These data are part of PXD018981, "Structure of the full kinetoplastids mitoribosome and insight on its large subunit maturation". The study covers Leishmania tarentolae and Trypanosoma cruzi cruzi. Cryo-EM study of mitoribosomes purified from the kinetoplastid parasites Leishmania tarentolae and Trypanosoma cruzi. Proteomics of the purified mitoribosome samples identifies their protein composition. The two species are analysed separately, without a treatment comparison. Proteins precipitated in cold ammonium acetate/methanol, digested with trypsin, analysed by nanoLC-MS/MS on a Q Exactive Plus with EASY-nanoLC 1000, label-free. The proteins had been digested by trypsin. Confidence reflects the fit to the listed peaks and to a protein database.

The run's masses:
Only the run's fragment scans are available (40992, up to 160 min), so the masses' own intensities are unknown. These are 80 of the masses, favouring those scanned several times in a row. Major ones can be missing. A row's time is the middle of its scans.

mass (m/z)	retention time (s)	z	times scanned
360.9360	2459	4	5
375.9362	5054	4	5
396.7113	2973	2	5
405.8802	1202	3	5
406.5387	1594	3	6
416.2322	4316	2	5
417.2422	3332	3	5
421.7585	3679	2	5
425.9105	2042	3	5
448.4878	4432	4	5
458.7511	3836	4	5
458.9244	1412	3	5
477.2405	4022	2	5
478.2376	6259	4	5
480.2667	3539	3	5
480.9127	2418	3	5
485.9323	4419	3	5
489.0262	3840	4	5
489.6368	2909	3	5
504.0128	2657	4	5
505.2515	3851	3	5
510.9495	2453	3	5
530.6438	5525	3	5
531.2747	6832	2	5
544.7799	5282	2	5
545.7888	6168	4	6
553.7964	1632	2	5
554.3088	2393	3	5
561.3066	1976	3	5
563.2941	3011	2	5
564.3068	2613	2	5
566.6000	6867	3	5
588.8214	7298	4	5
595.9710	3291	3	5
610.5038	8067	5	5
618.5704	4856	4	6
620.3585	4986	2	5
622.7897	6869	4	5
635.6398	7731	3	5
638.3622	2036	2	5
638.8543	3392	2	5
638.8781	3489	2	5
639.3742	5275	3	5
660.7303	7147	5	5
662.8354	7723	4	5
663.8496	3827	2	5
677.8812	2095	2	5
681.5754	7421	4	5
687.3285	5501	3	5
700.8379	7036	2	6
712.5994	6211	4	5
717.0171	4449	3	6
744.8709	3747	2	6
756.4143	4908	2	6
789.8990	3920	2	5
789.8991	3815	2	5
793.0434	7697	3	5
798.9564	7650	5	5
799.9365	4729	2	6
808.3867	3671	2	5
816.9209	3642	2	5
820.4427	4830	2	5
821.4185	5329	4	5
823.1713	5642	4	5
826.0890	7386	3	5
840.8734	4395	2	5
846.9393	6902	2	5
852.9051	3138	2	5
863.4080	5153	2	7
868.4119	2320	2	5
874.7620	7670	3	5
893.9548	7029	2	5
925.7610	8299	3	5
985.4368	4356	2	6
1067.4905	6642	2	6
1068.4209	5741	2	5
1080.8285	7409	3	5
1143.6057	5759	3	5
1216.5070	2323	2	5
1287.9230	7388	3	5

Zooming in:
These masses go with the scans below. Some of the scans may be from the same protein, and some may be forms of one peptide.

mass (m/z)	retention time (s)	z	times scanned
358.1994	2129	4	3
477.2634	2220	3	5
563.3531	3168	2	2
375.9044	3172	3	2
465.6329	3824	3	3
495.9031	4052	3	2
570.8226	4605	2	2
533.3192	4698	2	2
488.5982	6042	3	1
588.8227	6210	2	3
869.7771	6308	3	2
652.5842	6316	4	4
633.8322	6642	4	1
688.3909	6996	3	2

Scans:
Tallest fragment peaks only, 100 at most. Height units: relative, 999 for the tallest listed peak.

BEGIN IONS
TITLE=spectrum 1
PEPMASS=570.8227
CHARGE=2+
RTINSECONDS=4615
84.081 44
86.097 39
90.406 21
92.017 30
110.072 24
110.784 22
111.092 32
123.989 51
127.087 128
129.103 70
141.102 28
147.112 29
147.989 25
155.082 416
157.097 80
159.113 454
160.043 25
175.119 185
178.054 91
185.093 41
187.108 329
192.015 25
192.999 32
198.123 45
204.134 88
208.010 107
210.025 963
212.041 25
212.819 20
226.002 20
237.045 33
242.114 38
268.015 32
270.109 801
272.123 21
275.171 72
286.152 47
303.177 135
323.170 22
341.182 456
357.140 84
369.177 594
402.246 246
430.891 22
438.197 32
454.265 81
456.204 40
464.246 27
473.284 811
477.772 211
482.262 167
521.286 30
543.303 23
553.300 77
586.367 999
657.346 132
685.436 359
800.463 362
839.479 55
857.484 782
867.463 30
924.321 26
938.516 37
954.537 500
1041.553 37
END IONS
What each peak is: y5 at 586.367, y4 at 473.284, internal PGD at 270.109, y8 at 857.484, internal PGDV at 369.177, y9 at 954.537, b4 at 341.182, a2 at 159.113, internal PG at 155.082, y7 at 800.463, y6 at 685.436, b2 at 187.108, y3 at 402.246, y9^2+ at 477.772, y1 at 175.119, internal PGDVI at 482.262, y2 at 303.177, internal PG-CO at 127.087, internal SPGD at 357.140, internal SP-CO at 157.097, internal PGDVIA at 553.300, y8-H2O at 839.479, y2-NH3 at 286.152, internal SP at 185.093, b5 at 456.204, imm L/I at 86.097, internal SPG at 242.114, b5-H2O at 438.197, y10^2+ at 521.286, b4-H2O at 323.170, internal GDV at 272.123
Ranked matches:
#1 VSPGDVIAVQR: 0.99
From: Large ribosomal subunit protein bL21m (LtaPh_1407700, A0A640KH80)

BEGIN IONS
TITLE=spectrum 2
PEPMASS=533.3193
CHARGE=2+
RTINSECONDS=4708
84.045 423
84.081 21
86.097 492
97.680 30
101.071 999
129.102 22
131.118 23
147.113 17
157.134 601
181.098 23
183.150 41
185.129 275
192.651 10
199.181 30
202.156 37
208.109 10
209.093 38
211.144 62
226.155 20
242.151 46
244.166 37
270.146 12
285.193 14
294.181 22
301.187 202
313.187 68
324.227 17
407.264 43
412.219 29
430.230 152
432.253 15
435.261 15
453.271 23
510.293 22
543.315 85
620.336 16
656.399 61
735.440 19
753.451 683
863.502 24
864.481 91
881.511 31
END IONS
What each peak is: imm Q at 101.071, y7 at 753.451, a2 at 157.134, imm L/I at 86.097, imm E-H2O at 84.045, b2 at 185.129, y3 at 301.187, y4 at 430.230, y8-NH3 at 864.481, y5 at 543.315, b3 at 313.187, internal PL at 211.144, y6 at 656.399, internal LQ at 242.151, internal PL-CO at 183.150, y2 at 244.166, y8 at 881.511, y4-H2O at 412.219, y8-H2O at 863.502, internal PLIE at 453.271, internal PLIEG at 510.293, y1-H2O at 129.102, imm K-NH3 at 84.081, y2-H2O at 226.155, y7-H2O at 735.440, internal PLI at 324.227, y1 at 147.113, y8-H2O^2+ at 432.253, a3 at 285.193
Ranked matches:
#1 ALQPLIEGPK: 0.99
From: Large ribosomal subunit protein bL21m (LtaPh_1407700, A0A640KH80)

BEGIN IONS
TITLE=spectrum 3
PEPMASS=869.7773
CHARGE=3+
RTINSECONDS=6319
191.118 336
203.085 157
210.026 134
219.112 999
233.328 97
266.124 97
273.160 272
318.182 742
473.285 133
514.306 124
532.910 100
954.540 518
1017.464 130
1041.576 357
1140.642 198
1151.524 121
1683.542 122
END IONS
What each peak is: b2 at 219.112, b3 at 318.182, y9 at 954.540, y10 at 1041.576, a2 at 191.118, y11 at 1140.642, y4 at 473.285, internal HQ at 266.124
Ranked matches:
#1 FAVVYC(+57.02)GNHQYKVSPGDVIAVQR: 0.90
From: Large ribosomal subunit protein bL21m (LtaPh_1407700, A0A640KH80)

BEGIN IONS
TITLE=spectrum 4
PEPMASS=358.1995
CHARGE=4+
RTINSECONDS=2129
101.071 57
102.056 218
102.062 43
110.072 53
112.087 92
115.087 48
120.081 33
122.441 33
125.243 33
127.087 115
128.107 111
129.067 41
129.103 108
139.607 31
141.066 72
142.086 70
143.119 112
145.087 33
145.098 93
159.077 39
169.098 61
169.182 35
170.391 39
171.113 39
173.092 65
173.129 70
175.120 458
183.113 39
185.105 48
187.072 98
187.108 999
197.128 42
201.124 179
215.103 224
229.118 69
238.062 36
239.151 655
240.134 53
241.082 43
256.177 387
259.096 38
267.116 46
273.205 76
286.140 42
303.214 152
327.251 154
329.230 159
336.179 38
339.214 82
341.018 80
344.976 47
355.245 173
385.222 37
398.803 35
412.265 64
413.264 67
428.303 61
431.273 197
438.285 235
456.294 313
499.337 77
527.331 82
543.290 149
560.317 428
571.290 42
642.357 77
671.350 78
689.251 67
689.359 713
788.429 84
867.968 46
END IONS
What each peak is: internal DV-CO at 187.108, y5 at 689.359, b2-NH3 at 239.151, y1 at 175.120, y4 at 560.317, b2 at 256.177, b4 at 456.294, b4-H2O at 438.285, internal DV at 215.103, imm E at 102.056, y3 at 431.273, internal VT at 201.124, b3 at 355.245, a3 at 327.251, y2 at 303.214, y4-NH3 at 543.290, internal AD at 187.072, internal TA-CO at 145.098, imm R-NH3 at 112.087, y6 at 788.429, b5 at 527.331, y5-H2O at 671.350, a5 at 499.337, b6 at 642.357, internal VT-CO at 173.129, internal VE at 229.118, y3-H2O at 413.264, internal TA at 173.092, imm Q at 101.071, internal ADV at 286.140, internal VT-H2O at 183.113, internal AD-CO at 159.077, y5-H2O^2+ at 336.179
Ranked matches:
#1 VRVTADVEEQKR: 0.99
From: Large ribosomal subunit protein bL21m (LtaPh_1407700, A0A640KH80)

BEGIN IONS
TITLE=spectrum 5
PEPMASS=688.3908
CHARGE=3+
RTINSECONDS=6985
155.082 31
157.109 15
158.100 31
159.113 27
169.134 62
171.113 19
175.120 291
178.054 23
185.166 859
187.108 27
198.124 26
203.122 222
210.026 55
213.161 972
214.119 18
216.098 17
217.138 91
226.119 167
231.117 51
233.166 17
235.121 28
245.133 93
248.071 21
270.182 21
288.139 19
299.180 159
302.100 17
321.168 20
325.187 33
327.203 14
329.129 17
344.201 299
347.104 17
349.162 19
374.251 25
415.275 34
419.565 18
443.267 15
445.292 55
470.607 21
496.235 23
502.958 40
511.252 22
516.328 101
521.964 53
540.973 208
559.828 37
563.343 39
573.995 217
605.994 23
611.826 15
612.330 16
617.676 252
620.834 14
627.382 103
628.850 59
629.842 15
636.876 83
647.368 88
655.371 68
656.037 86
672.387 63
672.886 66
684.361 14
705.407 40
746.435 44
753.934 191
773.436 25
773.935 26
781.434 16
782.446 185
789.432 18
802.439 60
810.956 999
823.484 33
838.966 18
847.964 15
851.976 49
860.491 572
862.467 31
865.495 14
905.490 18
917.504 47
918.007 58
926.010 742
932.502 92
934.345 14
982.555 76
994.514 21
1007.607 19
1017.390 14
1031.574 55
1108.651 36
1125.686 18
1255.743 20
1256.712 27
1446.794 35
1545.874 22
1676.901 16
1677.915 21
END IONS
What each peak is: y15^2+ at 810.956, b2 at 213.161, a2 at 185.166, y17^2+ at 926.010, y16^2+ at 860.491, b3 at 344.201, y1 at 175.120, y17^3+ at 617.676, internal MV-CO at 203.122, y16^3+ at 573.995, y13^2+ at 753.934, y14^2+ at 782.446, y5 at 627.382, internal LM at 245.133, internal LM-CO at 217.138, y11^2+ at 636.876, y18^2+ at 982.555, y18^3+ at 655.371, y15-NH3^2+ at 802.439, y17-NH3^2+ isotope at 918.007, internal MV at 231.117, y16-NH3^2+ at 851.976, y17-NH3^2+ at 917.504, y12^2+ at 705.407, y10^2+ at 563.343, y10-NH3 at 1108.651, a4 at 415.275, y7-NH3 at 823.484, internal GP at 155.082, internal PH at 235.121, y14-NH3^2+ at 773.935, y14-H2O^2+ at 773.436, y14-H2O at 1545.874, y9-NH3 at 1007.607, internal MVG at 288.139, internal GGPH at 349.162, internal IG at 171.113, internal VGG at 214.119, y10 at 1125.686, b4 at 443.267, y1-H2O at 157.109
Ranked matches:
#1 VLMVGGPHFTAIGRPLLER: 0.99
From: Large ribosomal subunit protein bL21m (LtaPh_1407700, A0A640KH80)

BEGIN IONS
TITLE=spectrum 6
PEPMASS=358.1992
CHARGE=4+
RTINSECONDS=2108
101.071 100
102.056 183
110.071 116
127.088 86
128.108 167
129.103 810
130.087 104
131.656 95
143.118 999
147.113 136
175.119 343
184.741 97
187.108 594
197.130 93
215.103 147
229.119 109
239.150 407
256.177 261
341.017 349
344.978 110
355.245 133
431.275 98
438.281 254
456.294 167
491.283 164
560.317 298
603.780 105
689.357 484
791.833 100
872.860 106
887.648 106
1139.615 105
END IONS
The same precursor as scan 4 and at about the same time. Recurring here: scan 4's b2, b3, b4, y1, y3, y4 and y5.
What each peak is: y5 at 689.357, b2-NH3 at 239.150, y1 at 175.119, y4 at 560.317, b2 at 256.177, b4-H2O at 438.281, imm E at 102.056, b4 at 456.294, b3 at 355.245, imm Q at 101.071, y3 at 431.275
Ranked matches:
#1 VRVTADVEEQKR: 0.99
From: Large ribosomal subunit protein bL21m (LtaPh_1407700, A0A640KH80)

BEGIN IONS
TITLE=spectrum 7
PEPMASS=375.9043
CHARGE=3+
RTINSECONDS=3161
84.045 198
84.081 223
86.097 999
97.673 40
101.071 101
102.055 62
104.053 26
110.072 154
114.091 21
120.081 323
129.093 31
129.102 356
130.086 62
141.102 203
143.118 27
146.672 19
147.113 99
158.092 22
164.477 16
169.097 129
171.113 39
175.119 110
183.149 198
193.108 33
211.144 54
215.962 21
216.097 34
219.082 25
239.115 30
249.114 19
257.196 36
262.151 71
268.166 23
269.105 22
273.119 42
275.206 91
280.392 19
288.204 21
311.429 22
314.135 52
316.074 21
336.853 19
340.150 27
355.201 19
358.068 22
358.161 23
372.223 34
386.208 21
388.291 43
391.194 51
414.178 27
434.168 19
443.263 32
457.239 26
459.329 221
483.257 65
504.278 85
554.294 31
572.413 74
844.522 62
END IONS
What each peak is: imm L/I at 86.097, y1-H2O at 129.102, imm K-NH3 at 84.081, y4 at 459.329, a2 at 141.102, internal PI-CO at 183.149, imm Q-NH3 at 84.045, b2 at 169.097, imm Q at 101.071, y1 at 147.113, y2 at 275.206, y5 at 572.413, internal PIGSQ at 483.257, y1-NH3 at 130.086, y8 at 844.522, internal PI at 211.144, y3 at 388.291, internal GSQ at 273.119, internal IG at 171.113, y2-H2O at 257.196, internal SQ at 216.097, b6 at 554.294, internal IG-CO at 143.118, internal PIG at 268.166
Ranked matches:
#1 APIGSQIALKK: 0.99
From: Large ribosomal subunit protein bL21m (LtaPh_1407700, A0A640KH80)

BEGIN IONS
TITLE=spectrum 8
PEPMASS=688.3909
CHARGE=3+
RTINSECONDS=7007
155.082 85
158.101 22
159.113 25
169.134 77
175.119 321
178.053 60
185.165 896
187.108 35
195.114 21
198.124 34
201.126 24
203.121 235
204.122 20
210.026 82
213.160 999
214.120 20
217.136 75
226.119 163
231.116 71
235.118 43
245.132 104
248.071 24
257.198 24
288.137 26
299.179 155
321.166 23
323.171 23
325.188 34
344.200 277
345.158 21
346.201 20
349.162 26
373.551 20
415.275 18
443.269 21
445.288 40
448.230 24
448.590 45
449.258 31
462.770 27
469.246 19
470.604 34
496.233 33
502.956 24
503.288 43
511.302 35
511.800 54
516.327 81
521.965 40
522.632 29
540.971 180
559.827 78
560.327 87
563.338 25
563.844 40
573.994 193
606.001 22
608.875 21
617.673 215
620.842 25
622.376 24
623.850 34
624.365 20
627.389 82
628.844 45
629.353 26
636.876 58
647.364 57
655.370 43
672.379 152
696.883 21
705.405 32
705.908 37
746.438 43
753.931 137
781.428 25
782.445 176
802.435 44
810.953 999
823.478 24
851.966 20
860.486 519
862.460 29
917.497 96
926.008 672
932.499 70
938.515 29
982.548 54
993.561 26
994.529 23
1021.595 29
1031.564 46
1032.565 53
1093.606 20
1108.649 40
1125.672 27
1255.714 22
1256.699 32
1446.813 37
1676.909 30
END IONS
The same precursor as scan 5 and at about the same time. Recurring here: scan 5's y14^2+, y15^2+, y16^2+, y16^3+, y17^2+, y17^3+, y18^2+ and y18^3+.
What each peak is: b2 at 213.160, y15^2+ at 810.953, a2 at 185.165, y17^2+ at 926.008, y16^2+ at 860.486, y1 at 175.119, b3 at 344.200, internal MV-CO at 203.121, y17^3+ at 617.673, y16^3+ at 573.994, y14^2+ at 782.445, y13^2+ at 753.931, internal LM at 245.132, y17-NH3^2+ at 917.497, internal GP at 155.082, y5 at 627.389, internal LM-CO at 217.136, internal MV at 231.116, y11^2+ at 636.876, y18^2+ at 982.548, y15-NH3^2+ at 802.435, y18^3+ at 655.370, internal PH at 235.118, y10-NH3 at 1108.649, y12^2+ isotope at 705.908, y12^2+ at 705.405, y10 at 1125.672, internal GGPH at 349.162, internal MVG at 288.137, y10^2+ at 563.338, y7-NH3 at 823.478, y11-NH3 at 1255.714, internal MVGG at 345.158, b4 at 443.269, y16-NH3^2+ at 851.966, internal VGG at 214.120, a4 at 415.275
Ranked matches:
#1 VLMVGGPHFTAIGRPLLER: 0.99
From: Large ribosomal subunit protein bL21m (LtaPh_1407700, A0A640KH80)

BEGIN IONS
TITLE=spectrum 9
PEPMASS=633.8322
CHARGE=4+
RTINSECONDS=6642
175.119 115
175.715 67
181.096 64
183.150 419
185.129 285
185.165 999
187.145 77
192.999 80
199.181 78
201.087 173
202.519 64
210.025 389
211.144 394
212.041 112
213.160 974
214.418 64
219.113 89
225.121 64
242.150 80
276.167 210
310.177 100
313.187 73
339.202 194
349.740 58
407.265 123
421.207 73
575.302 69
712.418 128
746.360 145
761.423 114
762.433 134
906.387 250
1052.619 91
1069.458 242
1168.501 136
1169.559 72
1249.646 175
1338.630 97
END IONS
What each peak is: b2 at 185.129, y7 at 906.387, y8 at 1069.458, internal LQP at 339.202, y6 at 746.360, y9 at 1168.501, y2 at 310.177, y11 at 1338.630, y3-NH3 at 421.207, b3 at 313.187, y4 at 575.302
Ranked matches:
#1 ALQPLIEGPKFAVVYC(+57.02)GNHQYK: 0.90
From: Large ribosomal subunit protein bL21m (LtaPh_1407700, A0A640KH80)

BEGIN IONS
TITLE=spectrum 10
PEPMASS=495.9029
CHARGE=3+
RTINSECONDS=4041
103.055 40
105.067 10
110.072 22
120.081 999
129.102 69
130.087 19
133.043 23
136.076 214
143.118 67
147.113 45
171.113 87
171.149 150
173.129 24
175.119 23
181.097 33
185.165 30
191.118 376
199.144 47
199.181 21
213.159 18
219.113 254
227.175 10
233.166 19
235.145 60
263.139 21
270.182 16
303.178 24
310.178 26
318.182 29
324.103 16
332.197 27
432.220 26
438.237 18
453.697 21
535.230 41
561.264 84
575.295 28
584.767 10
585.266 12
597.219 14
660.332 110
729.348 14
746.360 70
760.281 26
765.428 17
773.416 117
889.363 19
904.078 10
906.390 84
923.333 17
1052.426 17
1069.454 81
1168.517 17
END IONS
Relative to scan 9, this peptide measures about 1046.61 Da lighter. Recurring here: that scan's y2, y4, y6, y7, y8 and y9.
What each peak is: imm F at 120.081, a2 at 191.118, b2 at 219.113, imm Y at 136.076, internal VV-CO at 171.149, internal AV at 171.113, y7 at 906.390, y8 at 1069.454, y6 at 746.360, y1-H2O at 129.102, internal AV-CO at 143.118, internal VY-CO at 235.145, internal VV at 199.144, y1 at 147.113, y8^2+ at 535.230, b3 at 318.182, y4 at 575.295, y2 at 310.178, imm C(cam) at 133.043, imm H at 110.072, y7^2+ at 453.697, internal VY at 263.139, y7-NH3 at 889.363, y1-NH3 at 130.087, y3 at 438.237, y9 at 1168.517, y8-NH3 at 1052.426, internal YC(+57.02) at 324.103, internal AVV at 270.182, y9^2+ isotope at 585.266, y9^2+ at 584.767
Ranked matches:
#1 FAVVYC(+57.02)GNHQYK: 0.99
From: Large ribosomal subunit protein bL21m (LtaPh_1407700, A0A640KH80)

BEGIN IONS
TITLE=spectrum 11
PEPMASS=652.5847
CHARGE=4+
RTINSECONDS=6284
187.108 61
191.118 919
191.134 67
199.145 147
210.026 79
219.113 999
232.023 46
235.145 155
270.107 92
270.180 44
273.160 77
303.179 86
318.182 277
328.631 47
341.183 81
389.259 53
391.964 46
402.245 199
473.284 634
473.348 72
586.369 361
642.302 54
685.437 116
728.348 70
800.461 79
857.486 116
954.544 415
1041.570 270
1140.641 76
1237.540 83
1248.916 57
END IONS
Same neutral mass as scan 3, at another charge. The peaks in common include scan 3's b2, b3, y4, y9, y10 and y11.
What each peak is: b2 at 219.113, a2 at 191.118, y4 at 473.284, y9 at 954.544, y5 at 586.369, b3 at 318.182, y10 at 1041.570, y3 at 402.245, internal VV at 199.145, y6 at 685.437, y8 at 857.486, internal PGD at 270.107, y2 at 303.179, internal VSPG at 341.183, y7 at 800.461, y11 at 1140.641, internal VS at 187.108, internal AVV at 270.180
Ranked matches:
#1 FAVVYC(+57.02)GNHQYKVSPGDVIAVQR: 0.99
From: Large ribosomal subunit protein bL21m (LtaPh_1407700, A0A640KH80)

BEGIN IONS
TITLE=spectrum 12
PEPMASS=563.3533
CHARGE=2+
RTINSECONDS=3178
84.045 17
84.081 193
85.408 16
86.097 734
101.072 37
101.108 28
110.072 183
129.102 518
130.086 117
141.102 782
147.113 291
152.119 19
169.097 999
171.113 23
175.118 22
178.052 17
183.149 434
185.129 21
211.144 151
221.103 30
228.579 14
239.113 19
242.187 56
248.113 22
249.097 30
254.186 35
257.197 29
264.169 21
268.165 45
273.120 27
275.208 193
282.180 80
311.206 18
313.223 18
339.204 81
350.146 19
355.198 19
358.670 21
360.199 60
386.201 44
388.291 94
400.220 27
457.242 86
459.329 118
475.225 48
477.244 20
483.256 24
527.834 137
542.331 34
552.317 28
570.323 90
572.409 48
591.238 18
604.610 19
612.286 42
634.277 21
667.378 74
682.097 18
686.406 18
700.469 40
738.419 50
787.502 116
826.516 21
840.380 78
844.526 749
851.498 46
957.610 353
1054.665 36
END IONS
Same neutral mass as scan 7, in a different charge state and at about the same time. Recurring here: scan 7's b2, y1, y2, y3, y4, y5 and y8.
What each peak is: b2 at 169.097, a2 at 141.102, y8 at 844.526, imm L/I at 86.097, y1-H2O at 129.102, internal PI-CO at 183.149, y9 at 957.610, y1 at 147.113, imm K-NH3 at 84.081, y2 at 275.208, internal PI at 211.144, y10^2+ at 527.834, y4 at 459.329, y1-NH3 at 130.086, y7 at 787.502, y3 at 388.291, b4 at 339.204, b3 at 282.180, b7 at 667.378, internal LK at 242.187, b8 at 738.419, y5 at 572.409, b9 at 851.498, internal PIG at 268.165, internal IGSQ at 386.201, y6 at 700.469, imm Q at 101.072, y10 at 1054.665, a3 at 254.186, y2-H2O at 257.197, imm K at 101.108, internal GSQ at 273.120, internal SQIA at 400.220, internal PIGSQ at 483.256, internal IG at 171.113, b3-H2O at 264.169, y8-H2O at 826.516, internal IA at 185.129, internal PIGS at 355.198, internal ALK at 313.223, a4 at 311.206, imm Q-NH3 at 84.045
Ranked matches:
#1 APIGSQIALKK: 0.99
From: Large ribosomal subunit protein bL21m (LtaPh_1407700, A0A640KH80)

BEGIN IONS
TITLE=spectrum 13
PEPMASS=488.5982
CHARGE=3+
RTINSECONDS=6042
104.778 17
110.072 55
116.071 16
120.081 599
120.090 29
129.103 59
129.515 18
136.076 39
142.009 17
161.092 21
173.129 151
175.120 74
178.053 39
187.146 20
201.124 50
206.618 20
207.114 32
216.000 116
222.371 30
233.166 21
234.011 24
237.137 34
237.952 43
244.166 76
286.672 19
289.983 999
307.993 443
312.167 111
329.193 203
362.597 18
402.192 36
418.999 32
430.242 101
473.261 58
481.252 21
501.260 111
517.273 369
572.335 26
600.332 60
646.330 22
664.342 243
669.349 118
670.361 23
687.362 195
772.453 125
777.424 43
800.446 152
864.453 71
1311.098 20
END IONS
What each peak is: imm F at 120.081, y5 at 517.273, y6 at 664.342, y3 at 329.193, b6 at 687.362, b7 at 800.446, internal SL-CO at 173.129, a7 at 772.453, b6-H2O at 669.349, b4 at 501.260, y3-NH3 at 312.167, y4 at 430.242, y1 at 175.120, y8 at 864.453, b5 at 600.332, y9-H2O^2+ at 473.261, internal SL at 201.124, y7 at 777.424, b3 at 402.192, y4-NH3^2+ at 207.114, a5 at 572.335, y6-H2O at 646.330, y4-H2O^2+ at 206.618
Ranked matches:
#1 MRNVVSLFSTPGR: 0.99
From: Large ribosomal subunit protein bL21m (LtaPh_1407700, A0A640KH80)

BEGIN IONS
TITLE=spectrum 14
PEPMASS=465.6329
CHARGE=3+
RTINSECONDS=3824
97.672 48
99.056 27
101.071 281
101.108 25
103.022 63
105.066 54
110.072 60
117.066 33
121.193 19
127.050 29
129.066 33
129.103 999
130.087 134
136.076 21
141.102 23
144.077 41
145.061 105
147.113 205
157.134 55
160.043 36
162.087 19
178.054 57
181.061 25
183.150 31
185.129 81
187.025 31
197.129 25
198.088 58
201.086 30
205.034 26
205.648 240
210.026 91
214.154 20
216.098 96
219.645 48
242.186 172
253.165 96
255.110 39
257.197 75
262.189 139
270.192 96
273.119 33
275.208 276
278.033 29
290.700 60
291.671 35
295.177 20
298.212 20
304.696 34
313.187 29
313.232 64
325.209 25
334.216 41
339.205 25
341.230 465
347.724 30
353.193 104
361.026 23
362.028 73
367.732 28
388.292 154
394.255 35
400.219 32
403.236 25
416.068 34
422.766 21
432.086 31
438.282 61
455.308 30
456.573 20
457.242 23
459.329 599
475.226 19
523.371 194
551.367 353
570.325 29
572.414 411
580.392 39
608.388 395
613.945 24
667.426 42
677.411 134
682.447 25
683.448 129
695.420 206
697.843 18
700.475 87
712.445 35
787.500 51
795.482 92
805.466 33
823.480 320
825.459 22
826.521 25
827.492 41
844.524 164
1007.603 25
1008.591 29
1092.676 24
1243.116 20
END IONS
Relative to scan 12, this peptide measures about 269.18 Da heavier. Recurring here: that scan's y1, y2, y3, y4, y5, y6, y7 and y8. Shifted by that mass: that scan's b2 to 438.282 (b4 here), b3 to 551.367 (b5 here), b4 to 608.388 (b6 here), b8 to 1007.603 (b10 here).
What each peak is: y1-H2O at 129.103, y4 at 459.329, b3 at 341.230, y5 at 572.414, b6 at 608.388, b5 at 551.367, b8 at 823.480, imm Q at 101.071, y2 at 275.208, b7 at 695.420, y1 at 147.113, a5 at 523.371, internal LK at 242.186, y8 at 844.524, y3 at 388.292, y1-NH3 at 130.087, b7-H2O at 677.411, y6-NH3 at 683.448, internal GS at 145.061, b2-NH3 at 253.165, b2 at 270.192, internal SQ at 216.098, a8 at 795.482, y6 at 700.475, internal IA at 185.129, y2-H2O at 257.197, a3 at 313.232, b4 at 438.282, internal SQ-H2O at 198.088, internal IA-CO at 157.134, y7 at 787.500, b4^2+ at 219.645, a7 at 667.426, y8-NH3 at 827.492, internal GSQ-H2O at 255.110, a6 at 580.392, y7^2+ at 394.255, b6^2+ at 304.696, b8-H2O at 805.466, internal GSQ at 273.119, internal GS-CO at 117.066, internal SQIA at 400.219, internal QIA at 313.187, internal GS-H2O at 127.050, b8-H2O^2+ at 403.236, b10 at 1007.603, imm K at 101.108, y8-H2O at 826.521, b7-H2O^2+ at 339.205, y8^2+ at 422.766, internal IAL at 298.212
Ranked matches:
#1 LRAPIGSQIALKK: 0.99
From: Large ribosomal subunit protein bL21m (LtaPh_1407700, A0A640KH80)

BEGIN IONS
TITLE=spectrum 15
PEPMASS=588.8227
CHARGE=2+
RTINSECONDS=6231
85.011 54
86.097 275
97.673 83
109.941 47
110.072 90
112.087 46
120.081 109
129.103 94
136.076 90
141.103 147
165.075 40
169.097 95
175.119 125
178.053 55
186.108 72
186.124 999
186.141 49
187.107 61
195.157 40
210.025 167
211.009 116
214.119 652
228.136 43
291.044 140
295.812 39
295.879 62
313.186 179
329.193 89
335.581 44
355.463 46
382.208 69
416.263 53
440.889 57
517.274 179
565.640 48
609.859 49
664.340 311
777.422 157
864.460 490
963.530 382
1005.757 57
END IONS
Compared with scan 13, the neutral mass is about 287.14 Da lighter. Shared peaks include that scan's y1, y3, y5, y6, y7 and y8. Shifted by that mass: that scan's b4 to 214.119 (b2 here), b5 to 313.186 (b3 here).
What each peak is: a2 at 186.124, b2 at 214.119, y8 at 864.460, y9 at 963.530, y6 at 664.340, imm L/I at 86.097, y5 at 517.274, b3 at 313.186, y7 at 777.422, y1 at 175.119, imm F at 120.081, internal VS-H2O at 169.097, y3 at 329.193, b4-H2O at 382.208, internal VS at 187.107, imm R-NH3 at 112.087
Ranked matches:
#1 NVVSLFSTPGR: 0.99
From: Large ribosomal subunit protein bL21m (LtaPh_1407700, A0A640KH80)

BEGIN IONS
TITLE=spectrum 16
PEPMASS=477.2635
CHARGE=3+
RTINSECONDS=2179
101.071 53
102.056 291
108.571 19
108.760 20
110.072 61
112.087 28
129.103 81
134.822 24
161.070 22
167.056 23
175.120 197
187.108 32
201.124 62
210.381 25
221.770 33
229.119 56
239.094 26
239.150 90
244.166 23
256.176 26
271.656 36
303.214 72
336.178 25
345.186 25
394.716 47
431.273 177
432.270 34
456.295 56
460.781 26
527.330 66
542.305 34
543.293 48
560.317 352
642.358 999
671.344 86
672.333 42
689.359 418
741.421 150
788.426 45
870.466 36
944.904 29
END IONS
The same neutral mass as scan 4, in a different charge state. Shared peaks include scan 4's b5, b6, y1, y2, y3, y4, y5 and y6.
What each peak is: b6 at 642.358, y5 at 689.359, y4 at 560.317, imm E at 102.056, y1 at 175.120, y3 at 431.273, b7 at 741.421, b2-NH3 at 239.150, y5-H2O at 671.344, y2 at 303.214, b5 at 527.330, internal VT at 201.124, b4 at 456.295, internal VE at 229.119, imm Q at 101.071, y4-NH3 at 543.293, y6^2+ at 394.716, y6 at 788.426, y5-NH3 at 672.333, b8 at 870.466, y4-H2O^2+ at 271.656, y4-H2O at 542.305, imm R-NH3 at 112.087, b2 at 256.176, y5-H2O^2+ at 336.178, y5^2+ at 345.186
Ranked matches:
#1 VRVTADVEEQKR: 0.99
From: Large ribosomal subunit protein bL21m (LtaPh_1407700, A0A640KH80)

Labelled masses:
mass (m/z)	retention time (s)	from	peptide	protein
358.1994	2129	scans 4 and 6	VRVTADVEEQKR	Large ribosomal subunit protein bL21m (A0A640KH80)
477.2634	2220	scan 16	VRVTADVEEQKR	Large ribosomal subunit protein bL21m (A0A640KH80)
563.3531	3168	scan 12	APIGSQIALKK	Large ribosomal subunit protein bL21m (A0A640KH80)
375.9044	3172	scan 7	APIGSQIALKK	Large ribosomal subunit protein bL21m (A0A640KH80)
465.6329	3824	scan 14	LRAPIGSQIALKK	Large ribosomal subunit protein bL21m (A0A640KH80)
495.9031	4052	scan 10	FAVVYC(+57.02)GNHQYK	Large ribosomal subunit protein bL21m (A0A640KH80)
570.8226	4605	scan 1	VSPGDVIAVQR	Large ribosomal subunit protein bL21m (A0A640KH80)
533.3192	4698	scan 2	ALQPLIEGPK	Large ribosomal subunit protein bL21m (A0A640KH80)
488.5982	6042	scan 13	MRNVVSLFSTPGR	Large ribosomal subunit protein bL21m (A0A640KH80)
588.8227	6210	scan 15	NVVSLFSTPGR	Large ribosomal subunit protein bL21m (A0A640KH80)
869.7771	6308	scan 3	FAVVYC(+57.02)GNHQYKVSPGDVIAVQR	Large ribosomal subunit protein bL21m (A0A640KH80)
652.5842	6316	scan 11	FAVVYC(+57.02)GNHQYKVSPGDVIAVQR	Large ribosomal subunit protein bL21m (A0A640KH80)
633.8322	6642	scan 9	ALQPLIEGPKFAVVYC(+57.02)GNHQYK	Large ribosomal subunit protein bL21m (A0A640KH80)
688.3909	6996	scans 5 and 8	VLMVGGPHFTAIGRPLLER	Large ribosomal subunit protein bL21m (A0A640KH80)

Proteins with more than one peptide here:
- Scans 1, 2, 3, 4, 5, 6, 7, 8, 9, 10, 11, 12, 13, 14, 15 and 16: 11 peptides of Large ribosomal subunit protein bL21m (LtaPh_1407700, A0A640KH80). These scans cover residues 12-101 of its 186 residues.